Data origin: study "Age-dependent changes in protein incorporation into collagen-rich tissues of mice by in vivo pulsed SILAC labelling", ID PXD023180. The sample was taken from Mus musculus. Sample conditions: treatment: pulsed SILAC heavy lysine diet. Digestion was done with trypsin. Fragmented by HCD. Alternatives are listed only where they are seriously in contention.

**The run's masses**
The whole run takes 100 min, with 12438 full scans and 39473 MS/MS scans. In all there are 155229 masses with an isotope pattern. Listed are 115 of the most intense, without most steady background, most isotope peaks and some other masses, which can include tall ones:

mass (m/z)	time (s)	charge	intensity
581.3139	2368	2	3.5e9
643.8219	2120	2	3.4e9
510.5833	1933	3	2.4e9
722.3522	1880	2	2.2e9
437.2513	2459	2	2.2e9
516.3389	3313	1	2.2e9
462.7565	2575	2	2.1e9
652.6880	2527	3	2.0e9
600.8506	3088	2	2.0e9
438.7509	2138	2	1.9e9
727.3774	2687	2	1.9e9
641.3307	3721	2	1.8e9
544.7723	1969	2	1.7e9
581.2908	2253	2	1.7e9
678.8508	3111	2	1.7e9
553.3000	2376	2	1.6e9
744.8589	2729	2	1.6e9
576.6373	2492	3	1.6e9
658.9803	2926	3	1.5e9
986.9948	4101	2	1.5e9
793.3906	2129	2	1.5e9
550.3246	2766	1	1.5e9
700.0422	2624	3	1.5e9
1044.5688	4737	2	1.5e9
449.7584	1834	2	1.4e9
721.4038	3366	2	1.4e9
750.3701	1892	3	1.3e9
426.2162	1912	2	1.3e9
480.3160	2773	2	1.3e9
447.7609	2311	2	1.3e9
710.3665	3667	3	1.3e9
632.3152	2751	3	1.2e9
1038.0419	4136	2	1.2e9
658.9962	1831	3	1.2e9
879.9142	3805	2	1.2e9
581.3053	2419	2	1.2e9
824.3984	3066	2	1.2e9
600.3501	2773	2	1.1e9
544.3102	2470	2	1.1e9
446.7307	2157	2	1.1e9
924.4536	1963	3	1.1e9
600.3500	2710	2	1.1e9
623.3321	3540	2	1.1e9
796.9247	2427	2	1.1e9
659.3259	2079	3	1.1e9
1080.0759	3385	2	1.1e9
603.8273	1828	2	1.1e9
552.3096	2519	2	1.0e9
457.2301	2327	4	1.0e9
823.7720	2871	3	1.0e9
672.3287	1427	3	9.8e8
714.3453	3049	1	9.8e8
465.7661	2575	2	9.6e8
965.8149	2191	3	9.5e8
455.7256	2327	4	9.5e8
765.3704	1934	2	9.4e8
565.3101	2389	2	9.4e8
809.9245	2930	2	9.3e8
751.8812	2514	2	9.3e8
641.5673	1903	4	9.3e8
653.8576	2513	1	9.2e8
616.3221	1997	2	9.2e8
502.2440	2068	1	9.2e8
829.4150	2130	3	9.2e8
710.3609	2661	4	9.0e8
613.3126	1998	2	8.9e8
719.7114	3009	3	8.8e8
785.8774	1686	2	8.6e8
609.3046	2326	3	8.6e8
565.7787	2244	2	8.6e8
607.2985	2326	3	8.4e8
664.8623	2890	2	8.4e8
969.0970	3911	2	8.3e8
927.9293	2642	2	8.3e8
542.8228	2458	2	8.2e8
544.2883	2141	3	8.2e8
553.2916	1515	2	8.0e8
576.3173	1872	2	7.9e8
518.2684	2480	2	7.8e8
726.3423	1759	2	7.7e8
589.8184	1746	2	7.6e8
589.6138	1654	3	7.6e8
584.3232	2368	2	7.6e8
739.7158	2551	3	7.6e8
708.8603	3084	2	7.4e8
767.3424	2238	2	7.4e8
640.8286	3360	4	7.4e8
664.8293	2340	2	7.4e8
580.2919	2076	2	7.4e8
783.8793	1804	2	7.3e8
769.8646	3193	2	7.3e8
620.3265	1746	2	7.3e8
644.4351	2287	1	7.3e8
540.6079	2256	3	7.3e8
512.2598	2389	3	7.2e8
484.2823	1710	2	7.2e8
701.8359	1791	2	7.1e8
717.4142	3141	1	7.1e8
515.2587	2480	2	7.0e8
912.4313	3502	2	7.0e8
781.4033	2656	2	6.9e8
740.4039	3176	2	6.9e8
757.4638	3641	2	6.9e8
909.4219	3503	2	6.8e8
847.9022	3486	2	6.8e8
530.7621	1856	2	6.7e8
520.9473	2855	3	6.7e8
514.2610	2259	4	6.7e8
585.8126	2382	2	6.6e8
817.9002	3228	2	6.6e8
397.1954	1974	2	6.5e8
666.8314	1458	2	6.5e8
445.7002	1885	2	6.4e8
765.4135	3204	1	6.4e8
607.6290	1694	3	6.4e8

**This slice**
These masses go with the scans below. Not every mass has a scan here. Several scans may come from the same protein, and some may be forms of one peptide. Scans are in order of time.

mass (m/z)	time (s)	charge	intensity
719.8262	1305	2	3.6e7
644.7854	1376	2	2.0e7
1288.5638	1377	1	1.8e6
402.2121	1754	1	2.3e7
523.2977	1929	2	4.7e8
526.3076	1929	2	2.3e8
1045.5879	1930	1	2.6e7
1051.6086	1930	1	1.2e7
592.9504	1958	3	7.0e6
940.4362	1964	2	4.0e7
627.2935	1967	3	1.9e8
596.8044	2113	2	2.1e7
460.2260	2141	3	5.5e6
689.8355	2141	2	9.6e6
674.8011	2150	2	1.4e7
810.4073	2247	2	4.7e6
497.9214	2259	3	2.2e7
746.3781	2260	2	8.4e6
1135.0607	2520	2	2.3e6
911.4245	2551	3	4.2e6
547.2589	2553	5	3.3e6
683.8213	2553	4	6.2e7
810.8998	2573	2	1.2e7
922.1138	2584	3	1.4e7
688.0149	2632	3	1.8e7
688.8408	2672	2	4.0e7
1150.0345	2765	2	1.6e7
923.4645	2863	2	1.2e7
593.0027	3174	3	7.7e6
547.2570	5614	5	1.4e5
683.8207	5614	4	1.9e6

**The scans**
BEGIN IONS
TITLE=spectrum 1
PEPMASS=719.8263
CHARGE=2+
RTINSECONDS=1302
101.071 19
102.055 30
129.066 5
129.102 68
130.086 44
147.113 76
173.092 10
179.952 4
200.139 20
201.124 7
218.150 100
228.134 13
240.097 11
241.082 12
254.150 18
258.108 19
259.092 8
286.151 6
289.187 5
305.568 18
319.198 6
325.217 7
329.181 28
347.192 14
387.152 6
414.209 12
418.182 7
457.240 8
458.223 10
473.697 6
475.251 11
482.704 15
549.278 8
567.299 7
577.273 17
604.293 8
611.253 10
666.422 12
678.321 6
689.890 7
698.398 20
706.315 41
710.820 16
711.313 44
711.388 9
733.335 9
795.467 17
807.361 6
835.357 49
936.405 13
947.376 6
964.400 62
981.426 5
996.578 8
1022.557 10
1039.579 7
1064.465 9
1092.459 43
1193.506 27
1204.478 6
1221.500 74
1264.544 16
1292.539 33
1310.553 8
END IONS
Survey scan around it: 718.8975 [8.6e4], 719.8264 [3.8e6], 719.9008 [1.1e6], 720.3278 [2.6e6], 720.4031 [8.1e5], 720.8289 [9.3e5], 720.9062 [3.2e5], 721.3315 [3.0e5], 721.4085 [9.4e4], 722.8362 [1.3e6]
Call: REQYEEEQEAK
Reliability: 99%
Also possible: none close
Peak annotations: 147.113 y1+, 218.150 y2+, 347.192 y3+, 475.251 y4+, 604.293 y5+, 733.335 y6+, 286.151 b2+, 414.209 b3+, 577.273 b4+, 706.315 b5+, 835.357 b6+, 418.182 b6++, 964.400 b7+, 482.704 b7++, 1092.459 b8+, 1221.500 b9+, 611.253 b9++, 1292.539 b10+, 129.102 y1-H2O+, 130.086 y1-NH3+, 200.139 y2-H2O+, 201.124 y2-NH3+, 329.181 y3-H2O+, 457.240 y4-H2O+, 458.223 y4-NH3+, 1264.544 y10-H2O+, 947.376 b7-NH3+, 473.697 b7-H2O++, 1204.478 b9-NH3+, 549.278 a4+, 678.321 a5+, 807.361 a6+, 936.405 a7+, 1064.465 a8+, 1193.506 a9+, 710.820 precursor-H2O++, 711.313 precursor-NH3++, 240.097 EQ-H2O internal, 241.082 EE-H2O internal, 258.108 EQ internal, 259.092 EE internal, 387.152 EEQ internal, 101.071 imm(Q), 102.055 imm(E)

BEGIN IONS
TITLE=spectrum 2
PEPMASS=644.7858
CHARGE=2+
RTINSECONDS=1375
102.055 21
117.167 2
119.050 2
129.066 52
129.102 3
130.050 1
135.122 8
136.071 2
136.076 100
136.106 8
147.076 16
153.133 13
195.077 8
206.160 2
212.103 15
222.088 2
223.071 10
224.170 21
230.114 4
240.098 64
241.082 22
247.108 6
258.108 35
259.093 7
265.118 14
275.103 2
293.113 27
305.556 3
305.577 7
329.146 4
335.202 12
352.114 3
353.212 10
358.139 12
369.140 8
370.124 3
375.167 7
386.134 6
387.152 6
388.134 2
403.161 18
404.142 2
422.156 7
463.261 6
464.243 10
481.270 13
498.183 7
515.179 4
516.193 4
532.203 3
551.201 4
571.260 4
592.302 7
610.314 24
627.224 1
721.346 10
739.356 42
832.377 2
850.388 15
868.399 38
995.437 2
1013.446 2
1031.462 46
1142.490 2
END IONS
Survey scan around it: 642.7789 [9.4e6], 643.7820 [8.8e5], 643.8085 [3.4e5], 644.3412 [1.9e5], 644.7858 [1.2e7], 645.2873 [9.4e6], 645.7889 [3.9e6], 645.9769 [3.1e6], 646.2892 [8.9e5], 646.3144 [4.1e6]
Call: EQYEEEQEAK(+6.02)
Reliability: 99%
Also possible: none close
Peak annotations: 153.133 y1+, 224.170 y2+, 353.212 y3+, 481.270 y4+, 610.314 y5+, 739.356 y6+, 868.399 y7+, 1031.462 y8+, 258.108 b2+, 135.122 y1-H2O+, 136.106 y1-NH3+, 206.160 y2-H2O+, 335.202 y3-H2O+, 463.261 y4-H2O+, 464.243 y4-NH3+, 592.302 y5-H2O+, 721.346 y6-H2O+, 850.388 y7-H2O+, 1013.446 y8-H2O+, 1142.490 y9-NH3+, 571.260 y9-H2O++, 240.098 b2-H2O+, 241.082 b2-NH3+, 403.161 b3-H2O+, 404.142 b3-NH3+, 532.203 b4-H2O+, 102.055 a1+, 230.114 a2+, 259.093 EE internal, 265.118 YE-CO internal, 275.103 YE-H2O internal, 293.113 YE internal, 329.146 QEA internal, 369.140 EEQ-H2O internal, 370.124 EEE-H2O internal, 387.152 EEQ internal, 388.134 EEE internal, 422.156 YEE internal, 516.193 EEEQ internal, 551.201 YEEE internal, 136.076 imm(Y)

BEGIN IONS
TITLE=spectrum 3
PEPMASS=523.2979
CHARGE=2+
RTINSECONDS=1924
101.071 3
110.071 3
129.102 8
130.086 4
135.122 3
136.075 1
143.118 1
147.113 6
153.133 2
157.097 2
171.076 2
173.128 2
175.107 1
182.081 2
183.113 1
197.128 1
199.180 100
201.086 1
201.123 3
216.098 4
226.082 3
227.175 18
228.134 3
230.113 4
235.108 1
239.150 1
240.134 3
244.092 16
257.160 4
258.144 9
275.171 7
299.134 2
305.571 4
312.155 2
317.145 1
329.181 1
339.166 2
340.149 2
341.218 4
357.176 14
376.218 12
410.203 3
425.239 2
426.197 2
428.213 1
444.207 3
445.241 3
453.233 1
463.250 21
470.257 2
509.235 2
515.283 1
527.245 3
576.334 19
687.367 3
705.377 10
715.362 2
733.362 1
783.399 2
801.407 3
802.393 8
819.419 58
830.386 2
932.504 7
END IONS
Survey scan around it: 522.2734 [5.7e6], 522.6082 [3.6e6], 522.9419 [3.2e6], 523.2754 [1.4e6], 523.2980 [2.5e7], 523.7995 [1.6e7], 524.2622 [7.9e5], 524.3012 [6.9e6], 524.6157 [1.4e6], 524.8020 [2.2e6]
Call: LINELSTQK
Reliability: 99%
Also possible: none close
Peak annotations: 147.113 y1+, 275.171 y2+, 376.218 y3+, 463.250 y4+, 576.334 y5+, 705.377 y6+, 819.419 y7+, 932.504 y8+, 227.175 b2+, 341.218 b3+, 470.257 b4+, 129.102 y1-H2O+, 130.086 y1-NH3+, 257.160 y2-H2O+, 258.144 y2-NH3+, 445.241 y4-H2O+, 687.367 y6-H2O+, 801.407 y7-H2O+, 802.393 y7-NH3+, 453.233 b4-NH3+, 199.180 a2+, 173.128 LS-CO internal, 183.113 LS-H2O internal, 201.123 LS internal, 216.098 NE-CO internal, 226.082 NE-H2O internal, 228.134 IN internal, 230.113 TQ internal, 244.092 NE internal, 299.134 STQ-H2O internal, 317.145 STQ internal, 339.166 INE-H2O internal, 357.176 INE internal, 444.207 NELS internal, 101.071 imm(Q)

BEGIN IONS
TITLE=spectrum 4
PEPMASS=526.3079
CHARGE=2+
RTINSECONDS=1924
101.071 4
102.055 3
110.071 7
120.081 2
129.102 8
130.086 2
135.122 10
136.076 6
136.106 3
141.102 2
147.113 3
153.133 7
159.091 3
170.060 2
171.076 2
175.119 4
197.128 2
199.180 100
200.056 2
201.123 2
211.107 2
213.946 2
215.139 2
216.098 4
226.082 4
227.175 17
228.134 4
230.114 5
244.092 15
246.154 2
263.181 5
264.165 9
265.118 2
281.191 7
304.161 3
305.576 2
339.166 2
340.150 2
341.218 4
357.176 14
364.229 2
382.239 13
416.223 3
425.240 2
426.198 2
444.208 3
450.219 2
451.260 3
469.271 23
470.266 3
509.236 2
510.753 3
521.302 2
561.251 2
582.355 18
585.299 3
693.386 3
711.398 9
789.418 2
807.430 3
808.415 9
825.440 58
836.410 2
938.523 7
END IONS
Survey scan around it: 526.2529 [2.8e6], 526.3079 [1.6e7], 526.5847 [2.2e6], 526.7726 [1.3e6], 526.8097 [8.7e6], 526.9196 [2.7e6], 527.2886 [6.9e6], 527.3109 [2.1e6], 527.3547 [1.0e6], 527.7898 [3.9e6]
Against scan 3, this peptide measures about 6.02 Da heavier. Recurring here: scan 3's b2+ and b3+. Moved by the same mass: scan 3's y1+ to 153.133, y2+ to 281.191, y3+ to 382.239, y4+ to 469.271, y5+ to 582.355.
Call: LINELSTQK(+6.02)
Reliability: 99%
Also possible: none close
Peak annotations: 153.133 y1+, 281.191 y2+, 382.239 y3+, 469.271 y4+, 582.355 y5+, 711.398 y6+, 825.440 y7+, 938.523 y8+, 227.175 b2+, 341.218 b3+, 135.122 y1-H2O+, 136.106 y1-NH3+, 263.181 y2-H2O+, 264.165 y2-NH3+, 364.229 y3-H2O+, 451.260 y4-H2O+, 693.386 y6-H2O+, 807.430 y7-H2O+, 808.415 y7-NH3+, 199.180 a2+, 201.123 LS internal, 216.098 NE-CO internal, 226.082 NE-H2O internal, 228.134 IN internal, 230.114 TQ internal, 244.092 NE internal, 339.166 INE-H2O internal, 357.176 INE internal, 444.208 NELS internal, 101.071 imm(Q), 102.055 imm(E)

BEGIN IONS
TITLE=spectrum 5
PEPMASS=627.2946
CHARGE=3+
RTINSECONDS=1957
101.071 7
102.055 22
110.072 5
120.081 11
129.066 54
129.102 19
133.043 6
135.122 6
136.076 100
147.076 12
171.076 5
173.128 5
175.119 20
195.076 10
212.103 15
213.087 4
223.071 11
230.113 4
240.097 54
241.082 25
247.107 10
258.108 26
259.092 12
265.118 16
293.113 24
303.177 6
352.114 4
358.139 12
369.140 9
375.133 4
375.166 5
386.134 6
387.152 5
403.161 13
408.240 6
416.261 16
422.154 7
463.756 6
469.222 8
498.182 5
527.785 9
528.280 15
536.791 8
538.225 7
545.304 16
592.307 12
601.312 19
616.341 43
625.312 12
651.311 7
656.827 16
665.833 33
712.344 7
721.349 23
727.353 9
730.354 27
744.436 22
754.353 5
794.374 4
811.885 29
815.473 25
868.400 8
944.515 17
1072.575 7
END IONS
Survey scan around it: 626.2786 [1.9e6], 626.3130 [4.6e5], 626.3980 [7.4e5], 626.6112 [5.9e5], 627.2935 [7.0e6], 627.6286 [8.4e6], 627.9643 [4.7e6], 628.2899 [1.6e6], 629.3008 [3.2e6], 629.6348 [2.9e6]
Against scan 2, the neutral mass is about 591.30 Da heavier. The peaks in common include scan 2's b2+. Shifted by that mass: scan 2's y1+ to 744.436 (y6+ here), y2+ to 815.473 (y7+ here), y3+ to 944.515 (y8+ here), y4+ to 1072.575 (y9+ here).
Call: EQYEEEQEAKAELQR
Reliability: 99%
Also possible: none close
Peak annotations: 175.119 y1+, 303.177 y2+, 416.261 y3+, 545.304 y4+, 616.341 y5+, 744.436 y6+, 815.473 y7+, 408.240 y7++, 944.515 y8+, 1072.575 y9+, 536.791 y9++, 601.312 y10++, 665.833 y11++, 730.354 y12++, 811.885 y13++, 258.108 b2+, 528.280 y4-NH3+, 463.756 y8-H2O++, 527.785 y9-H2O++, 592.307 y10-H2O++, 656.827 y11-H2O++, 721.349 y12-H2O++, 240.097 b2-H2O+, 241.082 b2-NH3+, 403.161 b3-H2O+, 102.055 a1+, 230.113 a2+, 259.092 EE internal, 265.118 YE-CO internal, 293.113 YE internal, 369.140 EEQ-H2O internal, 387.152 EEQ internal, 422.154 YEE internal, 101.071 imm(Q), 136.076 imm(Y)

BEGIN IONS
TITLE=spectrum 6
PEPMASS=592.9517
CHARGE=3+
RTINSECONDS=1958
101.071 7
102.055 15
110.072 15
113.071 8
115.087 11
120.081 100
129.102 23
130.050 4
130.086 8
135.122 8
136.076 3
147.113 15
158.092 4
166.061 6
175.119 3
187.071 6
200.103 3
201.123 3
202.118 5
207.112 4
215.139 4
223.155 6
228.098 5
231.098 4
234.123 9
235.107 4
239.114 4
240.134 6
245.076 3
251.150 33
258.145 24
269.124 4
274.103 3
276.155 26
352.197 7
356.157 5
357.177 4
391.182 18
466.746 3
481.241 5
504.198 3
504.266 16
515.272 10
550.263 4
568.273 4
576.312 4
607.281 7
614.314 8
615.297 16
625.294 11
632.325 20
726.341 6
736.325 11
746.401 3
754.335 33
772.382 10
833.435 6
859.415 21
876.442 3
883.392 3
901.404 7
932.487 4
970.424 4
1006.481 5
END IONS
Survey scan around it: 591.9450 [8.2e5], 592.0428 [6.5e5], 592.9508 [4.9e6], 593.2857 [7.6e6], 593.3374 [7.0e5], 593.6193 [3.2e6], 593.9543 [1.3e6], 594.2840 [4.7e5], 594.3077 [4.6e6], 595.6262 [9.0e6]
Call: LHTESGEFSR(+0.98)QLDEK
Reliability: 90%
Also possible: none close
Peak annotations: 147.113 y1+, 276.155 y2+, 391.182 y3+, 504.266 y4+, 632.325 y5+, 876.442 y7+, 251.150 b2+, 352.197 b3+, 481.241 b4+, 568.273 b5+, 625.294 b6+, 754.335 b7+, 901.404 b8+, 129.102 y1-H2O+, 130.086 y1-NH3+, 258.145 y2-H2O+, 614.314 y5-H2O+, 615.297 y5-NH3+, 772.382 y6-NH3+, 859.415 y7-NH3+, 1006.481 y8-NH3+, 550.263 b5-H2O+, 607.281 b6-H2O+, 736.325 b7-H2O+, 883.392 b8-H2O+, 970.424 b9-H2O+, 223.155 a2+, 726.341 a7+, 187.071 GE internal, 207.112 FS-CO internal, 231.098 TE internal, 235.107 FS internal, 239.114 HT internal, 245.076 DE internal, 274.103 ESG internal, 357.177 QLD internal, 101.071 imm(Q), 102.055 imm(E), 110.072 imm(H), 120.081 imm(F)

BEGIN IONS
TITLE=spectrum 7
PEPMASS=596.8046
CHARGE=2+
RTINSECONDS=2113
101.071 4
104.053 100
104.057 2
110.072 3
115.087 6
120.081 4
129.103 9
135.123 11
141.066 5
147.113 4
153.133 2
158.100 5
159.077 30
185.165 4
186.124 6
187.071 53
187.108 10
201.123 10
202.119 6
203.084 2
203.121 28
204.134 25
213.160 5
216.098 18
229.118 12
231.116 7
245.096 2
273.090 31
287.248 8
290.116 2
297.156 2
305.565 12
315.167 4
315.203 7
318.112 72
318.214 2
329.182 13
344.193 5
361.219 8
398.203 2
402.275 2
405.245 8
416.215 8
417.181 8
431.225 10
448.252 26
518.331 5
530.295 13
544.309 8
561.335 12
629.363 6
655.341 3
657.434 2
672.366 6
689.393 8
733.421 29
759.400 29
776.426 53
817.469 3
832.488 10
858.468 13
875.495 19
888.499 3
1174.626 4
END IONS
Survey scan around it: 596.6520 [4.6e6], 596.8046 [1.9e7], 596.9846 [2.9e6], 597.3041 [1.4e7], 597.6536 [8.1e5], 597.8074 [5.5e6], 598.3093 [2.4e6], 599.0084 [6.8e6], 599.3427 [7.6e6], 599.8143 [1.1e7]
Call: DAMVSQLSR(+0.98)GK
Reliability: 90%
Also possible: none close
Peak annotations: 147.113 y1+, 204.134 y2+, 361.219 y3+, 448.252 y4+, 561.335 y5+, 689.393 y6+, 776.426 y7+, 875.495 y8+, 187.071 b2+, 318.112 b3+, 417.181 b4+, 129.103 y1-H2O+, 186.124 y2-H2O+, 187.108 y2-NH3+, 344.193 y3-NH3+, 431.225 y4-NH3+, 544.309 y5-NH3+, 672.366 y6-NH3+, 759.400 y7-NH3+, 858.468 y8-NH3+, 159.077 a2+, 290.116 a3+, 201.123 LS internal, 203.084 AM internal, 203.121 MV-CO internal, 216.098 SQ internal, 231.116 MV internal, 297.156 VSQ-H2O internal, 315.167 VSQ internal, 329.182 SQL internal, 416.215 SQLS internal, 101.071 imm(Q), 104.053 imm(M)

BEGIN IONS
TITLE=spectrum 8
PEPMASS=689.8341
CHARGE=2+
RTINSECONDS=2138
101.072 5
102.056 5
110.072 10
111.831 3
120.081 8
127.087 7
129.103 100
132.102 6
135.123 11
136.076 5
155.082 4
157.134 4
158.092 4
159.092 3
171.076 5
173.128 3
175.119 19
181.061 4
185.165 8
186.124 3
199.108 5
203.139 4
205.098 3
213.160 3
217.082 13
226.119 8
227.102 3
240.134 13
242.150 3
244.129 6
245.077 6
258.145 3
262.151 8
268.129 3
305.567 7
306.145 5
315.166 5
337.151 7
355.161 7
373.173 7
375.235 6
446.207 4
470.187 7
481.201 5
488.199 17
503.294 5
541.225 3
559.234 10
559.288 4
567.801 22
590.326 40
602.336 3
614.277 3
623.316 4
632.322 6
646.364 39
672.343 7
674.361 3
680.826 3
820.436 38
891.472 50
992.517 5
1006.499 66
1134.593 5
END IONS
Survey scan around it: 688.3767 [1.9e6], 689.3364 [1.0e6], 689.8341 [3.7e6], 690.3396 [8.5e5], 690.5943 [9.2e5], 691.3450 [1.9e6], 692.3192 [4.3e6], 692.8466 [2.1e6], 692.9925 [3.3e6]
Call: DEKDAMVSQLSR
Reliability: 99%
Also possible: none close
Peak annotations: 175.119 y1+, 262.151 y2+, 375.235 y3+, 503.294 y4+, 590.326 y5+, 820.436 y7+, 891.472 y8+, 1006.499 y9+, 1134.593 y10+, 567.801 y10++, 632.322 y11++, 245.077 b2+, 373.173 b3+, 488.199 b4+, 559.234 b5+, 158.092 y1-NH3+, 559.288 y10-NH3++, 623.316 y11-H2O++, 355.161 b3-H2O+, 470.187 b4-H2O+, 541.225 b5-H2O+, 217.082 a2+, 680.826 precursor-H2O++, 240.134 EK-H2O internal, 242.150 QL internal, 244.129 KD internal, 258.145 EK internal, 315.166 KDA internal, 446.207 KDAM internal, 101.072 imm(Q), 102.056 imm(E)

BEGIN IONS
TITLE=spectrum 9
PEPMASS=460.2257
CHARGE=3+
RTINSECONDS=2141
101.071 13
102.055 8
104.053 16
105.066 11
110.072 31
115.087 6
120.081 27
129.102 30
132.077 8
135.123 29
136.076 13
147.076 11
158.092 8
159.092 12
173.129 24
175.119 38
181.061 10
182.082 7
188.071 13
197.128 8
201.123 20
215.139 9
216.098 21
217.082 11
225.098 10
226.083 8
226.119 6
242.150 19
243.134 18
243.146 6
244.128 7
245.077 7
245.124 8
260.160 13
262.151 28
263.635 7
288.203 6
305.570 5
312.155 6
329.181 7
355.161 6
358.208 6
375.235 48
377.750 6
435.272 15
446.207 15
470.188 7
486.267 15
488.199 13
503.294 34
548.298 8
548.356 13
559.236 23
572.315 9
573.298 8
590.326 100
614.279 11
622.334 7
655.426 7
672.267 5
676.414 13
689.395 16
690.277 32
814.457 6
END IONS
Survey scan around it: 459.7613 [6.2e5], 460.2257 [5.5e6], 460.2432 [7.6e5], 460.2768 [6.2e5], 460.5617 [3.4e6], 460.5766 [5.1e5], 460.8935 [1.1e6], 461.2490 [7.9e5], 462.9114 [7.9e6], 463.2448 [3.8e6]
The same neutral mass as scan 8, in a different charge state and at about the same time. Recurring here: that scan's b2+, b4+, b5+, y1+, y2+, y3+, y4+ and y5+.
Call: DEKDAMVSQLSR
Reliability: 99%
Also possible: none close
Peak annotations: 175.119 y1+, 262.151 y2+, 375.235 y3+, 503.294 y4+, 590.326 y5+, 689.395 y6+, 245.077 b2+, 488.199 b4+, 559.236 b5+, 690.277 b6+, 158.092 y1-NH3+, 245.124 y2-NH3+, 358.208 y3-NH3+, 486.267 y4-NH3+, 243.146 y4-H2O++, 572.315 y5-H2O+, 573.298 y5-NH3+, 355.161 b3-H2O+, 470.188 b4-H2O+, 672.267 b6-H2O+, 217.082 a2+, 173.129 LS-CO internal, 201.123 LS internal, 216.098 SQ internal, 242.150 QL internal, 244.128 KD internal, 329.181 SQL internal, 446.207 KDAM internal, 101.071 imm(Q), 102.055 imm(E), 104.053 imm(M)

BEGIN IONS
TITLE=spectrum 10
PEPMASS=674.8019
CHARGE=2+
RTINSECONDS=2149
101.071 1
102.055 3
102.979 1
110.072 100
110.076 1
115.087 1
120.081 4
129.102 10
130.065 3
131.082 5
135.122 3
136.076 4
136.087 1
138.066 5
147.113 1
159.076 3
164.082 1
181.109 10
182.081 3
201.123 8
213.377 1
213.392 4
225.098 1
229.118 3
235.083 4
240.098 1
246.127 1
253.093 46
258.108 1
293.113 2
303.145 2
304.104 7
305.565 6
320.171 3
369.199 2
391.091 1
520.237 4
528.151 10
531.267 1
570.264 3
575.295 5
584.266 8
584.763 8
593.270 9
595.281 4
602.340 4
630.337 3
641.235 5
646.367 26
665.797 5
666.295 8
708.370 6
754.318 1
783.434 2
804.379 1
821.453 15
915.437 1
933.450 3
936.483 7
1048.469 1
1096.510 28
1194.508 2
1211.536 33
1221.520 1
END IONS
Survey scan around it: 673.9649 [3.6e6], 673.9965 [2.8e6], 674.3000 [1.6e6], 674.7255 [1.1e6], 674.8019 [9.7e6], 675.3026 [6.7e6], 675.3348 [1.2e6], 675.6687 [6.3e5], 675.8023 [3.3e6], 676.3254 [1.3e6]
Call: HDC(+57.02)DLLREQY
Reliability: 99%
Also possible: none close
Peak annotations: 182.081 y1+, 595.281 y4+, 708.370 y5+, 821.453 y6+, 936.483 y7+, 1096.510 y8+, 1211.536 y9+, 253.093 b2+, 528.151 b4+, 641.235 b5+, 754.318 b6+, 520.237 b8++, 584.266 b9++, 293.113 y2-NH3+, 1194.508 y9-NH3+, 235.083 b2-H2O+, 225.098 a2+, 665.797 precursor-H2O++, 666.295 precursor-NH3++, 201.123 DL-CO internal, 229.118 DL internal, 240.098 EQ-H2O internal, 258.108 EQ internal, 391.091 DC(+57.02)D internal, 101.071 imm(Q), 102.055 imm(E), 110.072 imm(H), 136.076 imm(Y), 584.763 b9++ isotope

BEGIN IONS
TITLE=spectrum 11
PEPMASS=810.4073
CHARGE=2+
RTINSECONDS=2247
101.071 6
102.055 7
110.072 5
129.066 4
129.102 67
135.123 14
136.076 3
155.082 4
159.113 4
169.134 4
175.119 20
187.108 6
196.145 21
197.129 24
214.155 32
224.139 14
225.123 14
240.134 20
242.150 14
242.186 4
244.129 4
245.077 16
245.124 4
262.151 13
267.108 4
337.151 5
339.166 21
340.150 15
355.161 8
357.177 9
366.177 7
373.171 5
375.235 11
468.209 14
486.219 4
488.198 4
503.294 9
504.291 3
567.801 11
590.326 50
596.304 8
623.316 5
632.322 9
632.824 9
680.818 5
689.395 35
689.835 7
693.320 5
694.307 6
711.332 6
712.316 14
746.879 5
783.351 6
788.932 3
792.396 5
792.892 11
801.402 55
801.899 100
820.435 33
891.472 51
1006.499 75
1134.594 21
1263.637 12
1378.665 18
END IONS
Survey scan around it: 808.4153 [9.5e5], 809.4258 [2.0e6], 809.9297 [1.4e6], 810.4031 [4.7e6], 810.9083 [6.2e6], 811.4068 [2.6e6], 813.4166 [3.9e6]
Against scan 9, the neutral mass is about 241.14 Da heavier. The peaks in common include scan 9's y1+, y2+, y3+, y4+, y5+ and y6+. Moved by the same mass: that scan's b2+ to 486.219 (b4+ here).
Call: QLDEKDAMVSQLSR
Reliability: 99%
Also possible: none close
Peak annotations: 175.119 y1+, 262.151 y2+, 375.235 y3+, 503.294 y4+, 590.326 y5+, 689.395 y6+, 820.435 y7+, 891.472 y8+, 1006.499 y9+, 1134.594 y10+, 567.801 y10++, 1263.637 y11+, 632.322 y11++, 1378.665 y12+, 689.835 y12++, 242.150 b2+, 357.177 b3+, 486.219 b4+, 245.124 y2-NH3+, 623.316 y11-H2O++, 224.139 b2-H2O+, 225.123 b2-NH3+, 339.166 b3-H2O+, 340.150 b3-NH3+, 468.209 b4-H2O+, 596.304 b5-H2O+, 711.332 b6-H2O+, 712.316 b6-NH3+, 783.351 b7-NH3+, 101.071 a1+, 214.155 a2+, 801.402 precursor-H2O++, 801.899 precursor-NH3++, 159.113 VS-CO internal, 187.108 VS internal, 244.129 KD internal, 245.077 DE internal, 355.161 DEK-H2O internal, 373.171 DEK internal, 488.198 DEKD internal, 102.055 imm(E), 632.824 y11++ isotope

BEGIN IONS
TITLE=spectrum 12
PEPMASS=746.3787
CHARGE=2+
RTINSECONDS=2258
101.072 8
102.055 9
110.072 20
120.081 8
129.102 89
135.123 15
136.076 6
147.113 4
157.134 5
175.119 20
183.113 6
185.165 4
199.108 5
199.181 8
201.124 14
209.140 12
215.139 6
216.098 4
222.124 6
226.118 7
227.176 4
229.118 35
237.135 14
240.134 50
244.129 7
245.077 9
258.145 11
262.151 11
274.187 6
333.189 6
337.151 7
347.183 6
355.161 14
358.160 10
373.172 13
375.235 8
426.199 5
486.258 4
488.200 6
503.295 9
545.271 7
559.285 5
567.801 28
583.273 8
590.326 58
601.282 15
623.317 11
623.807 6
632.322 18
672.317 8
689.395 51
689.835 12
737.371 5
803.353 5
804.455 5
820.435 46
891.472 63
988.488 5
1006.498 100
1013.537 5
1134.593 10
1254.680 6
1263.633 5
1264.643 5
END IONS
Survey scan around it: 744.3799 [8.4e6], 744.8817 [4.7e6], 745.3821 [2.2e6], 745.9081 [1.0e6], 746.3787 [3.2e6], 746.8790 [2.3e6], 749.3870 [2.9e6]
Compared with scan 9, this peptide measures about 113.09 Da heavier. Recurring here: that scan's y1+, y2+, y3+, y4+, y5+ and y6+. Shifted by that mass: that scan's b2+ to 358.160 (b3+ here), b4+ to 601.282 (b5+ here), b5+ to 672.317 (b6+ here), b6+ to 803.353 (b7+ here).
Call: LDEKDAMVSQLSR
Reliability: 99%
Also possible: none close
Peak annotations: 175.119 y1+, 262.151 y2+, 375.235 y3+, 503.295 y4+, 590.326 y5+, 689.395 y6+, 820.435 y7+, 891.472 y8+, 1006.498 y9+, 1134.593 y10+, 567.801 y10++, 1263.633 y11+, 632.322 y11++, 689.835 y12++, 229.118 b2+, 358.160 b3+, 486.258 b4+, 601.282 b5+, 672.317 b6+, 803.353 b7+, 988.488 y9-H2O+, 559.285 y10-NH3++, 623.317 y11-H2O++, 623.807 y11-NH3++, 583.273 b5-H2O+, 201.124 a2+, 737.371 precursor-H2O++, 216.098 SQ internal, 240.134 EK-H2O internal, 244.129 KD internal, 245.077 DE internal, 258.145 EK internal, 355.161 DEK-H2O internal, 373.172 DEK internal, 488.200 DEKD internal, 101.072 imm(Q), 102.055 imm(E), 1264.643 y11+ isotope

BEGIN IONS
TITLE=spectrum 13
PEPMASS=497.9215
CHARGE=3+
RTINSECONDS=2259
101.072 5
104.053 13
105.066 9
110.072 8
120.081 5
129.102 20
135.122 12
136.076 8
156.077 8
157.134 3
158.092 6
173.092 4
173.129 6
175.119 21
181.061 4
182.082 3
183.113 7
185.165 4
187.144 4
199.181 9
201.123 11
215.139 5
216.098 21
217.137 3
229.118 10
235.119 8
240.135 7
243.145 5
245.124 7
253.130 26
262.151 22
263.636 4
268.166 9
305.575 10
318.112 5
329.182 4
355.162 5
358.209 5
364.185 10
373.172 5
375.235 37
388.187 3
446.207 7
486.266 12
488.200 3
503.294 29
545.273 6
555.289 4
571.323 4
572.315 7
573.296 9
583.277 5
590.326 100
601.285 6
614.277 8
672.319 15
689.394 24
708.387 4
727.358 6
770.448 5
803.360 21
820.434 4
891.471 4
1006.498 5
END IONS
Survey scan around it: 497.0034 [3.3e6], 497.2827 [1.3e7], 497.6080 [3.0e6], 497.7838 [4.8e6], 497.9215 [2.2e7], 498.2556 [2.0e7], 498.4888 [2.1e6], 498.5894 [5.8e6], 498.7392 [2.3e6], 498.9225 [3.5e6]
The same neutral mass as scan 12, at another charge and at about the same time. The peaks in common include scan 12's y2+, y3+, y4+, y5+, y6+, y7+, y8+ and y9+.
Call: LDEKDAMVSQLSR
Reliability: 99%
Also possible: none close
Peak annotations: 175.119 y1+, 262.151 y2+, 375.235 y3+, 503.294 y4+, 590.326 y5+, 689.394 y6+, 820.434 y7+, 891.471 y8+, 1006.498 y9+, 229.118 b2+, 601.285 b5+, 672.319 b6+, 803.360 b7+, 158.092 y1-NH3+, 245.124 y2-NH3+, 358.209 y3-NH3+, 486.266 y4-NH3+, 243.145 y4-H2O++, 572.315 y5-H2O+, 573.296 y5-NH3+, 235.119 b4-NH3++, 583.277 b5-H2O+, 201.123 a2+, 216.098 SQ internal, 318.112 DAM internal, 329.182 SQL internal, 355.162 DEK-H2O internal, 373.172 DEK internal, 446.207 KDAM internal, 488.200 DEKD internal, 101.072 imm(Q), 104.053 imm(M)

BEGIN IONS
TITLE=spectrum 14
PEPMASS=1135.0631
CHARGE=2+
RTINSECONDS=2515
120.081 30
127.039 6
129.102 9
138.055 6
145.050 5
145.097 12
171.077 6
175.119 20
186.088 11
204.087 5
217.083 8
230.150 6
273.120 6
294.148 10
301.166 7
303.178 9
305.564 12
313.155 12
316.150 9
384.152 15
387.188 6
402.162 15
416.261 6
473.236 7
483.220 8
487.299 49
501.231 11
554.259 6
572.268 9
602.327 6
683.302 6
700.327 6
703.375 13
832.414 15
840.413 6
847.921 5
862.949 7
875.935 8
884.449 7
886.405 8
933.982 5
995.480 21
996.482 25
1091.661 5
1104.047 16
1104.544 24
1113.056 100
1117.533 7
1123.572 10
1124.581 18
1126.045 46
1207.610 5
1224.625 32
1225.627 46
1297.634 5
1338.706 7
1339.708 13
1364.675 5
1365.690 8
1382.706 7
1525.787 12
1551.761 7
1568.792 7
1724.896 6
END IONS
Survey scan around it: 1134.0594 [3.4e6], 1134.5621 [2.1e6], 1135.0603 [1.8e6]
Call: ANSEVAQWRTKYETDAIQR with an M+3 precursor
Reliability: 99%
Also possible: none close
Peak annotations: 175.119 y1+, 303.178 y2+, 416.261 y3+, 487.299 y4+, 602.327 y5+, 703.375 y6+, 832.414 y7+, 995.480 y8+, 1123.572 y9+, 1224.625 y10+, 186.088 b2+, 273.120 b3+, 402.162 b4+, 501.231 b5+, 572.268 b6+, 700.327 b7+, 886.405 b8+, 384.152 b4-H2O+, 483.220 b5-H2O+, 554.259 b6-H2O+, 683.302 b7-NH3+, 473.236 a5+, 316.150 SEV internal, 387.188 SEVA internal, 996.482 y8+ isotope, 1124.581 y9+ isotope, 1225.627 y10+ isotope

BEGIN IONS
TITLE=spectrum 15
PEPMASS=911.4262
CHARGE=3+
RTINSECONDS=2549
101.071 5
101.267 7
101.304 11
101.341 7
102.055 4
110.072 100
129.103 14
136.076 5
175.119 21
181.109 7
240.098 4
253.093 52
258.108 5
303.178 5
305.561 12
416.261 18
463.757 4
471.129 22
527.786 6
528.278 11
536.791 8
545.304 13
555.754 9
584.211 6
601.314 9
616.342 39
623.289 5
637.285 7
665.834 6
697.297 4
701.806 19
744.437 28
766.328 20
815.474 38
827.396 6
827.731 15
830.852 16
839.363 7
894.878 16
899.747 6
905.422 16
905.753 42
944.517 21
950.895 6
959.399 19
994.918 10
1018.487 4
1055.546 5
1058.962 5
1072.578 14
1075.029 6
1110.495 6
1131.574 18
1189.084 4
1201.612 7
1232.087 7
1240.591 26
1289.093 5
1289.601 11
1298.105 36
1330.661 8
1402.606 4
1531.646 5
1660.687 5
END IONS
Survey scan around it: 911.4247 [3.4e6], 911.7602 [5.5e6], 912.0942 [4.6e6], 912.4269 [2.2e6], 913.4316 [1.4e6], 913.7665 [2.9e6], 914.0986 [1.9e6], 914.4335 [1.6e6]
Compared with scan 5, the neutral mass is about 852.39 Da heavier. The peaks in common include scan 5's y5+, y6+, y7+, y8+, y9+, y9++, y10++ and y11++. Shifted by that mass: that scan's b2+ to 1110.495 (b9+ here).
Call: HDCDLLREQYEEEQEAKAELQR
Reliability: 99%
Also possible: none close
Peak annotations: 175.119 y1+, 303.178 y2+, 416.261 y3+, 545.304 y4+, 616.342 y5+, 744.437 y6+, 815.474 y7+, 944.517 y8+, 1072.578 y9+, 536.791 y9++, 1201.612 y10+, 601.314 y10++, 1330.661 y11+, 665.834 y11++, 1018.487 y16++, 1075.029 y17++, 1131.574 y18++, 1189.084 y19++, 1240.591 y20++, 827.396 y20+++, 1298.105 y21++, 253.093 b2+, 471.129 b4+, 584.211 b5+, 697.297 b6+, 1110.495 b9+, 555.754 b9++, 637.285 b10++, 1402.606 b11+, 701.806 b11++, 1531.646 b12+, 766.328 b12++, 1660.687 b13+, 830.852 b13++, 894.878 b14++, 959.399 b15++, 994.918 b16++, 1058.962 b17++, 528.278 y4-NH3+, 463.757 y8-H2O++, 1055.546 y9-NH3+, 527.786 y9-H2O++, 1232.087 y20-NH3++, 1289.093 y21-H2O++, 1289.601 y21-NH3++, 950.895 b15-NH3++, 905.422 precursor-H2O+++, 905.753 precursor-NH3+++, 240.098 EQ-H2O internal, 258.108 EQ internal, 101.071 imm(Q), 102.055 imm(E), 110.072 imm(H), 136.076 imm(Y), 827.731 y20+++ isotope

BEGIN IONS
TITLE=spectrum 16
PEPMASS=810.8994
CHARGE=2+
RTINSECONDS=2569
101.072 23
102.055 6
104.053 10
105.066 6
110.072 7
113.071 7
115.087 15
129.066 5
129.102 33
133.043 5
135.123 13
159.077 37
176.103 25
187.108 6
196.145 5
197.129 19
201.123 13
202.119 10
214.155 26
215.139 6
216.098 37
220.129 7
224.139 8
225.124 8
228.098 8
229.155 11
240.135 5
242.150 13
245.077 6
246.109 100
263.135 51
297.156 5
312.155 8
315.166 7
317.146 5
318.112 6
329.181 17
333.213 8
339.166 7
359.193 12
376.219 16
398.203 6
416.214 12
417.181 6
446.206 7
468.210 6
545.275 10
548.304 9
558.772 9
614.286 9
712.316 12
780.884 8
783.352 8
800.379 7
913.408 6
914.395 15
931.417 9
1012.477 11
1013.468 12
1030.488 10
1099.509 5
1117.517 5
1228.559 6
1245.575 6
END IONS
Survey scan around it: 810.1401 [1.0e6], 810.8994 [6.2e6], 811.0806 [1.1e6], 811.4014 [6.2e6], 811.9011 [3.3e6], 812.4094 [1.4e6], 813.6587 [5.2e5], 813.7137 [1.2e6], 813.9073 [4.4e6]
Relative to scan 11, the neutral mass is about 0.98 Da heavier. Recurring here: that scan's b2+. Shifted by that mass: that scan's y1+ to 176.103, y2+ to 263.135, y3+ to 376.219.
Call: QLDEKDAMVSQLSR(+0.98)
Reliability: 90%
Also possible: none close
Peak annotations: 176.103 y1+, 263.135 y2+, 376.219 y3+, 242.150 b2+, 800.379 b7+, 931.417 b8+, 1030.488 b9+, 1117.517 b10+, 1245.575 b11+, 159.077 y1-NH3+, 246.109 y2-NH3+, 359.193 y3-NH3+, 224.139 b2-H2O+, 225.124 b2-NH3+, 339.166 b3-H2O+, 468.210 b4-H2O+, 712.316 b6-NH3+, 783.352 b7-NH3+, 913.408 b8-H2O+, 914.395 b8-NH3+, 1012.477 b9-H2O+, 1013.468 b9-NH3+, 1099.509 b10-H2O+, 1228.559 b11-NH3+, 614.286 b11-H2O++, 101.072 a1+, 214.155 a2+, 329.181 a3+, 187.108 VS internal, 201.123 LS internal, 216.098 SQ internal, 245.077 DE internal, 315.166 KDA internal, 318.112 DAM internal, 416.214 SQLS internal, 417.181 DAMV internal, 446.206 KDAM internal, 102.055 imm(E), 104.053 imm(M)

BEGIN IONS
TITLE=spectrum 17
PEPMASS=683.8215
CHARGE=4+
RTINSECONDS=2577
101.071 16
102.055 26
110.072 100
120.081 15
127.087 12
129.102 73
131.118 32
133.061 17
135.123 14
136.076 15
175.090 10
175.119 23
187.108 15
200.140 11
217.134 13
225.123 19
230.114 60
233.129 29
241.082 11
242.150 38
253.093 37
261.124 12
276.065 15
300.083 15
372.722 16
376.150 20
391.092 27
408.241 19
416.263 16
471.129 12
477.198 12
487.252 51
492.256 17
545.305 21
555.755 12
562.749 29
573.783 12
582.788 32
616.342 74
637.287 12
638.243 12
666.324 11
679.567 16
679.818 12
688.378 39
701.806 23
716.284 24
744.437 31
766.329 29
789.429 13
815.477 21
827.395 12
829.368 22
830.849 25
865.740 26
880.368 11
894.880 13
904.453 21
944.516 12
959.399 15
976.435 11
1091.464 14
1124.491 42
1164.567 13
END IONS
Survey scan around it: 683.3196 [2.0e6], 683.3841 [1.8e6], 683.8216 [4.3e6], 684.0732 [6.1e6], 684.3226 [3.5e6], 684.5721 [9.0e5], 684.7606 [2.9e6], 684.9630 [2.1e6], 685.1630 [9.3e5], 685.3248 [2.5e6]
Same neutral mass as scan 15, at another charge and at about the same time. The peaks in common include scan 15's y1+, y3+, y4+, y5+, y6+, y7+, y8+ and y20+++.
Call: HDCDLLREQYEEEQEAKAELQR
Reliability: 99%
Also possible: none close
Peak annotations: 175.119 y1+, 416.263 y3+, 545.305 y4+, 616.342 y5+, 744.437 y6+, 372.722 y6++, 815.477 y7+, 408.241 y7++, 944.516 y8+, 827.395 y20+++, 865.740 y21+++, 253.093 b2+, 471.129 b4+, 555.755 b9++, 637.287 b10++, 701.806 b11++, 766.329 b12++, 830.849 b13++, 894.880 b14++, 959.399 b15++, 679.567 precursor-NH3++++, 101.071 imm(Q), 102.055 imm(E), 110.072 imm(H), 136.076 imm(Y), 679.818 precursor-NH3++++ isotope

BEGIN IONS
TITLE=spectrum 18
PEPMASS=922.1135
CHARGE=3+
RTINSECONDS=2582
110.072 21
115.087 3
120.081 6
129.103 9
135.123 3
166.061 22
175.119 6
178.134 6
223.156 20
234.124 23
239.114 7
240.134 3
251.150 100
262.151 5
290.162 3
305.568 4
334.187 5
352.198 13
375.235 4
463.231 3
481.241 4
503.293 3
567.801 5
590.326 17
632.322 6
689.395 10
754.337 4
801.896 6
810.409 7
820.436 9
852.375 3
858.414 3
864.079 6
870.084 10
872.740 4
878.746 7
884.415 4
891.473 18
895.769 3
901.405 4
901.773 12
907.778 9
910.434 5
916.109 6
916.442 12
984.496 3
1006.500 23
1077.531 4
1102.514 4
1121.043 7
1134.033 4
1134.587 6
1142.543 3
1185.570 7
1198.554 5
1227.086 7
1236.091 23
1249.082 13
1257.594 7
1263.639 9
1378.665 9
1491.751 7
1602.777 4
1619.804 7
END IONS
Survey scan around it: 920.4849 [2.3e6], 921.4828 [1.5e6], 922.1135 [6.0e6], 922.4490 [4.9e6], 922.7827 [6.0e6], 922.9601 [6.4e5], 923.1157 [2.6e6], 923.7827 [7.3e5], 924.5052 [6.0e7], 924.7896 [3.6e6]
Against scan 6, this peptide measures about 987.49 Da heavier. The peaks in common include that scan's b2+, b3+, b4+, b7+ and b8+. Moved by the same mass: scan 6's y1+ to 1134.587 (y10+ here), y2+ to 1263.639 (y11+ here), y3+ to 1378.665 (y12+ here), y4+ to 1491.751 (y13+ here), y5+ to 1619.804 (y14+ here).
Call: LHTESGEFSR(+0.98)QLDEKDAMVSQLSR
Reliability: 90%
Also possible: none close
Peak annotations: 175.119 y1+, 262.151 y2+, 375.235 y3+, 503.293 y4+, 590.326 y5+, 689.395 y6+, 820.436 y7+, 891.473 y8+, 1006.500 y9+, 1134.587 y10+, 567.801 y10++, 1263.639 y11+, 632.322 y11++, 1378.665 y12+, 1491.751 y13+, 1619.804 y14+, 810.409 y14++, 1142.543 y20++, 1257.594 y22++, 884.415 y23+++, 251.150 b2+, 352.198 b3+, 481.241 b4+, 754.337 b7+, 901.405 b8+, 1602.777 y14-NH3+, 801.896 y14-NH3++, 1134.033 y20-NH3++, 1198.554 y21-NH3++, 1249.082 y22-NH3++, 334.187 b3-H2O+, 463.231 b4-H2O+, 223.156 a2+, 916.109 precursor-H2O+++, 916.442 precursor-NH3+++, 239.114 HT internal, 110.072 imm(H), 120.081 imm(F)

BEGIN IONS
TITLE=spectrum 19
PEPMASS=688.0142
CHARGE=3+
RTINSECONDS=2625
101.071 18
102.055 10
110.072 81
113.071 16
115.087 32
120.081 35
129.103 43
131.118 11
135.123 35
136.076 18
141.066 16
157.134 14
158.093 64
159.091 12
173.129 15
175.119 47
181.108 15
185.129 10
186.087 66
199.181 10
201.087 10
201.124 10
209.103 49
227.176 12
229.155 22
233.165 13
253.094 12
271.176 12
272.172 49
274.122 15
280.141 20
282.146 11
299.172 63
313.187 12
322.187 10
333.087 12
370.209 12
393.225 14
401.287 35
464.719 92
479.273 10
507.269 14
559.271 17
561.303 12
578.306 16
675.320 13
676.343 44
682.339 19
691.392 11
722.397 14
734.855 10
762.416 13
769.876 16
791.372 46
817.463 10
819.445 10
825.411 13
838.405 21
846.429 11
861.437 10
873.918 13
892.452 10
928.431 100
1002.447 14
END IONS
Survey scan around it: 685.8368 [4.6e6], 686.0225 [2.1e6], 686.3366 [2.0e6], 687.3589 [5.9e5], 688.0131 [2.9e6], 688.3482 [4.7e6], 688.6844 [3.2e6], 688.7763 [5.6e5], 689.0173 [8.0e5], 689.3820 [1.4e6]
Call: NALAHALQSAR(+0.98)HDC(+57.02)DLLR
Reliability: 90%
Also possible: none close
Peak annotations: 175.119 y1+, 401.287 y3+, 676.343 y5+, 791.372 y6+, 928.431 y7+, 464.719 y7++, 186.087 b2+, 299.172 b3+, 370.209 b4+, 507.269 b5+, 578.306 b6+, 691.392 b7+, 819.445 b8+, 769.876 y13-NH3++, 838.405 y14-NH3++, 873.918 y15-NH3++, 282.146 b3-NH3+, 158.093 a2+, 271.176 a3+, 479.273 a5+, 682.339 precursor-NH3+++, 157.134 AL-CO internal, 181.108 AH-CO internal, 185.129 AL internal, 199.181 LL-CO internal, 209.103 AH internal, 227.176 LL internal, 253.094 HD internal, 280.141 AHA internal, 313.187 ALQ internal, 322.187 LAH internal, 393.225 ALAH internal, 101.071 imm(Q), 110.072 imm(H)

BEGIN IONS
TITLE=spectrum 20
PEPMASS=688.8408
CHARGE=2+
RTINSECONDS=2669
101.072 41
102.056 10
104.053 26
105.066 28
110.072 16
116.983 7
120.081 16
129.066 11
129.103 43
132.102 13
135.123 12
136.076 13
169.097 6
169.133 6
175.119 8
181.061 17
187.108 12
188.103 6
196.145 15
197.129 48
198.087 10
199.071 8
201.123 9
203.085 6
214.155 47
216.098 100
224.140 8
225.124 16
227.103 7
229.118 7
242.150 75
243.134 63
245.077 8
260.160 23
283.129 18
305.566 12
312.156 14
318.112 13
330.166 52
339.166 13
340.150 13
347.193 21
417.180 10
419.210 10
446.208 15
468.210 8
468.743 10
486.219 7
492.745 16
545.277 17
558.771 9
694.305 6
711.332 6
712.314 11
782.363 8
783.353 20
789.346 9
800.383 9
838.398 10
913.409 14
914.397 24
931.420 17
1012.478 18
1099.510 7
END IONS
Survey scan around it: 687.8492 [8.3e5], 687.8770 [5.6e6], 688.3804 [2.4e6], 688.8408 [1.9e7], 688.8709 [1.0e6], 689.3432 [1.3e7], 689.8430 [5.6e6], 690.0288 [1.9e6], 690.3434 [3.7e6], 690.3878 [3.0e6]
Relative to scan 11, the neutral mass is about 243.13 Da lighter. Recurring here: scan 11's b2+ and b4+. Moved by the same mass: that scan's y3+ to 132.102 (y1+ here), y4+ to 260.160 (y2+ here), y5+ to 347.193 (y3+ here).
Call: QLDEKDAMVSQL
Reliability: 99%
Also possible: none close
Peak annotations: 132.102 y1+, 260.160 y2+, 347.193 y3+, 242.150 b2+, 486.219 b4+, 800.383 b7+, 931.420 b8+, 243.134 y2-NH3+, 330.166 y3-NH3+, 224.140 b2-H2O+, 225.124 b2-NH3+, 339.166 b3-H2O+, 340.150 b3-NH3+, 468.210 b4-H2O+, 711.332 b6-H2O+, 712.314 b6-NH3+, 782.363 b7-H2O+, 783.353 b7-NH3+, 913.409 b8-H2O+, 914.397 b8-NH3+, 1012.478 b9-H2O+, 1099.510 b10-H2O+, 101.072 a1+, 214.155 a2+, 169.097 VS-H2O internal, 187.108 VS internal, 188.103 SQ-CO internal, 198.087 SQ-H2O internal, 201.123 LD-CO internal, 203.085 AM internal, 216.098 SQ internal, 229.118 LD internal, 245.077 DE internal, 318.112 DAM internal, 417.180 DAMV internal, 446.208 KDAM internal, 102.056 imm(E), 104.053 imm(M)

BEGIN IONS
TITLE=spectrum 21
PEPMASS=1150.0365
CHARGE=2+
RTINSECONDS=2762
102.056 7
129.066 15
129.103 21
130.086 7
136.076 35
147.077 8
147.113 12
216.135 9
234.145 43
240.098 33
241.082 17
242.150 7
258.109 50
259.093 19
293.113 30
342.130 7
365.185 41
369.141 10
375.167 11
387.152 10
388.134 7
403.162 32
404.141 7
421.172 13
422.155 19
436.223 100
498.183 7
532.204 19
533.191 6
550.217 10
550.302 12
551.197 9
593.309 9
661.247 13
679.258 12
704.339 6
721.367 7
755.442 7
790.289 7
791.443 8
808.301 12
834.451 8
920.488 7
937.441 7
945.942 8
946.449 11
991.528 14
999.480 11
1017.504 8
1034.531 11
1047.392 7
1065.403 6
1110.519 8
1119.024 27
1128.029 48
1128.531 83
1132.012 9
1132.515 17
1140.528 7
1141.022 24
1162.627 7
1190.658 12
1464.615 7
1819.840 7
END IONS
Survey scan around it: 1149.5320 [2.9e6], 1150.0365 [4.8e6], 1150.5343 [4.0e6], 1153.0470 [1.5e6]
Call: EQYEEEQEAKAELQ(+0.98)RAMSK with an M+1 precursor
Reliability: 90%
Also possible: none close
Peak annotations: 147.113 y1+, 234.145 y2+, 365.185 y3+, 436.223 y4+, 721.367 y6+, 834.451 y7+, 1034.531 y9+, 1162.627 y10+, 258.109 b2+, 421.172 b3+, 550.217 b4+, 679.258 b5+, 808.301 b6+, 1065.403 b8+, 1464.615 b12+, 129.103 y1-H2O+, 130.086 y1-NH3+, 216.135 y2-H2O+, 704.339 y6-NH3+, 1017.504 y9-NH3+, 240.098 b2-H2O+, 241.082 b2-NH3+, 403.162 b3-H2O+, 404.141 b3-NH3+, 532.204 b4-H2O+, 533.191 b4-NH3+, 661.247 b5-H2O+, 790.289 b6-H2O+, 1047.392 b8-H2O+, 102.056 a1+, 1140.528 precursor-H2O++, 1141.022 precursor-NH3++, 259.093 EE internal, 293.113 YE internal, 369.141 EEQ-H2O internal, 387.152 EEQ internal, 388.134 EEE internal, 422.155 YEE internal, 551.197 YEEE internal, 136.076 imm(Y)

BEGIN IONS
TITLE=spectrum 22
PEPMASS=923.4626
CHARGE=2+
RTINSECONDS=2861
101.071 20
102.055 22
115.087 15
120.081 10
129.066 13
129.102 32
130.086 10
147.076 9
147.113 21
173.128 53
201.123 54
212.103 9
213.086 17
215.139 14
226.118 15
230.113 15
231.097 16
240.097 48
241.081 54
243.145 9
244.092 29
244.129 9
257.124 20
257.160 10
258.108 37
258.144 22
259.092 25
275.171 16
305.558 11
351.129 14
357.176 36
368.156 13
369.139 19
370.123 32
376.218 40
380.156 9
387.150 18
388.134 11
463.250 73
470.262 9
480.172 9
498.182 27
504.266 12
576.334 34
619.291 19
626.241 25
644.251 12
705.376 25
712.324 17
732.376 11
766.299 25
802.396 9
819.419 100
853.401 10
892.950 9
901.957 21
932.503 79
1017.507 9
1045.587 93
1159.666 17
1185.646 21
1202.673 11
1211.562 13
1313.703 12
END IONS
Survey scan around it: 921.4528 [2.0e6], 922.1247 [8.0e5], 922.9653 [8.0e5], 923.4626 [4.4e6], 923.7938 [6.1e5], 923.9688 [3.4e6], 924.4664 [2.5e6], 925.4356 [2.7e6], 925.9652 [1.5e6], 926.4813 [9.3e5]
Against scan 3, the neutral mass is about 800.33 Da heavier. Shared peaks include that scan's y1+, y2+, y3+, y4+, y5+, y6+, y7+ and y8+.
Call: EEEQQR(+0.98)LINELSTQK
Reliability: 90%
Also possible: none close
Peak annotations: 147.113 y1+, 275.171 y2+, 376.218 y3+, 463.250 y4+, 576.334 y5+, 705.376 y6+, 819.419 y7+, 932.503 y8+, 1045.587 y9+, 1202.673 y10+, 259.092 b2+, 388.134 b3+, 644.251 b5+, 129.102 y1-H2O+, 130.086 y1-NH3+, 257.160 y2-H2O+, 258.144 y2-NH3+, 802.396 y7-NH3+, 1185.646 y10-NH3+, 1313.703 y11-NH3+, 241.081 b2-H2O+, 370.123 b3-H2O+, 498.182 b4-H2O+, 626.241 b5-H2O+, 102.055 a1+, 231.097 a2+, 173.128 LS-CO internal, 201.123 LS internal, 212.103 TQ-H2O internal, 230.113 TQ internal, 240.097 EQ-H2O internal, 244.092 NE internal, 257.124 QQ internal, 258.108 EQ internal, 357.176 INE internal, 369.139 EEQ-H2O internal, 387.150 EEQ internal, 470.262 LINE internal, 101.071 imm(Q)

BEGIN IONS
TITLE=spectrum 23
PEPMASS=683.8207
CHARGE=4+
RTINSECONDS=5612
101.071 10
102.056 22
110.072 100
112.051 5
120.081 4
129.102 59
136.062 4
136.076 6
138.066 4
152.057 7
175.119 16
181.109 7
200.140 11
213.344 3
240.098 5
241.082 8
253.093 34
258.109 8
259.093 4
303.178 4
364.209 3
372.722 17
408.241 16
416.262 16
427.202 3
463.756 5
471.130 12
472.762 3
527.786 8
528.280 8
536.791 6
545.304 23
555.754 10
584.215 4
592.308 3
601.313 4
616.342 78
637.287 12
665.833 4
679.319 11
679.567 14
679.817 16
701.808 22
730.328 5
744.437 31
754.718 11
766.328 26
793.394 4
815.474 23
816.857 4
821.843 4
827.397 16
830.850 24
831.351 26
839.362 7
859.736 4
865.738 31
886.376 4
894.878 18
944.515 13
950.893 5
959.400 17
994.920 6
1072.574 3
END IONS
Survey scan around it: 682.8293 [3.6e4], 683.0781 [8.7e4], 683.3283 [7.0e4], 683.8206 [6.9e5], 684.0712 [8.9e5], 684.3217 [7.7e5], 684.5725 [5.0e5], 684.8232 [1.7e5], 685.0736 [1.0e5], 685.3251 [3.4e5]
The same neutral mass as scan 15, at another charge, but 51 min later. The peaks in common include scan 15's y6+, y7+, y8+, y9+, y9++, y10++, y11++ and y20+++.
Call: HDCDLLREQYEEEQEAKAELQR
Reliability: 99%
Also possible: none close
Peak annotations: 175.119 y1+, 303.178 y2+, 416.262 y3+, 545.304 y4+, 616.342 y5+, 744.437 y6+, 372.722 y6++, 815.474 y7+, 408.241 y7++, 944.515 y8+, 472.762 y8++, 1072.574 y9+, 536.791 y9++, 601.313 y10++, 665.833 y11++, 754.718 y18+++, 827.397 y20+++, 865.738 y21+++, 253.093 b2+, 471.130 b4+, 584.215 b5+, 427.202 b7++, 555.754 b9++, 637.287 b10++, 701.808 b11++, 766.328 b12++, 830.850 b13++, 894.878 b14++, 959.400 b15++, 994.920 b16++, 528.280 y4-NH3+, 364.209 y6-NH3++, 463.756 y8-H2O++, 527.786 y9-H2O++, 592.308 y10-H2O++, 821.843 b13-H2O++, 950.893 b15-NH3++, 679.567 precursor-NH3++++, 200.140 AK internal, 240.098 EQ-H2O internal, 241.082 EE-H2O internal, 258.109 EQ internal, 259.093 EE internal, 101.071 imm(Q), 102.056 imm(E), 110.072 imm(H), 136.076 imm(Y), 679.817 precursor-NH3++++ isotope, 831.351 b13++ isotope

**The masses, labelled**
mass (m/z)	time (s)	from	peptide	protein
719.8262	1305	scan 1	REQYEEEQEAK	Myh4 (or a close relative)
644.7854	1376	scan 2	EQYEEEQEAK(+6.02)	Myh4 (or a close relative)
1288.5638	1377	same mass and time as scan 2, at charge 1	EQYEEEQEAK(+6.02)	Myh4 (or a close relative)
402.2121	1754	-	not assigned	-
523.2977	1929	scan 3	LINELSTQK	Myh4
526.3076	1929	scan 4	LINELSTQK(+6.02)	Myh4
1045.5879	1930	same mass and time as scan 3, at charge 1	LINELSTQK	Myh4
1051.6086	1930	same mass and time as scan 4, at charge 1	LINELSTQK(+6.02)	Myh4
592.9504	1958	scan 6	LHTESGEFSR(+0.98)QLDEK	Myh4
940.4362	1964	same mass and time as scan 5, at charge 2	EQYEEEQEAKAELQR	Myh4 (or a close relative)
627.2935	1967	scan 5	EQYEEEQEAKAELQR	Myh4 (or a close relative)
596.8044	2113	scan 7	DAMVSQLSR(+0.98)GK	Myh4
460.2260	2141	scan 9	DEKDAMVSQLSR	Myh4
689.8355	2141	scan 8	DEKDAMVSQLSR	Myh4
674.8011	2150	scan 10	HDC(+57.02)DLLREQY	Myh4 (or a close relative)
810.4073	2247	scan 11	QLDEKDAMVSQLSR	Myh4
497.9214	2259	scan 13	LDEKDAMVSQLSR	Myh4
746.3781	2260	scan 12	LDEKDAMVSQLSR	Myh4
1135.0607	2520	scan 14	ANSEVAQWRTKYETDAIQR with an M+3 precursor	Myh4 (or a close relative)
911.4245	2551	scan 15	HDCDLLREQYEEEQEAKAELQR	Myh4 (or a close relative)
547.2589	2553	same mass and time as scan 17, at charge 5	HDCDLLREQYEEEQEAKAELQR	Myh4 (or a close relative)
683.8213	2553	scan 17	HDCDLLREQYEEEQEAKAELQR	Myh4 (or a close relative)
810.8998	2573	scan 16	QLDEKDAMVSQLSR(+0.98)	Myh4
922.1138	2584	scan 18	LHTESGEFSR(+0.98)QLDEKDAMVSQLSR	Myh4
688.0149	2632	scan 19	NALAHALQSAR(+0.98)HDC(+57.02)DLLR	Myh4 (or a close relative)
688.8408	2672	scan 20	QLDEKDAMVSQL	Myh4
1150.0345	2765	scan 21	EQYEEEQEAKAELQ(+0.98)RAMSK with an M+1 precursor	Myh4 (or a close relative)
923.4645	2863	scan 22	EEEQQR(+0.98)LINELSTQK	Myh4
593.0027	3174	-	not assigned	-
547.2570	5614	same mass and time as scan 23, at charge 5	HDCDLLREQYEEEQEAKAELQR	Myh4 (or a close relative)
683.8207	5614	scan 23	HDCDLLREQYEEEQEAKAELQR	Myh4 (or a close relative)

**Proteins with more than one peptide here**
- Scans 1, 2, 3, 4, 5, 6, 7, 8, 9, 10, 11, 12, 13, 14, 15, 16, 17, 18, 19, 20, 21, 22 and 23: 17 peptides of Myosin-4 (Myh4, Q5SX39). These scans cover residues 1267-1281, 1284-1309 and 1331-1386 of its 1939 residues. 8 of the peptides could also come from a close relative.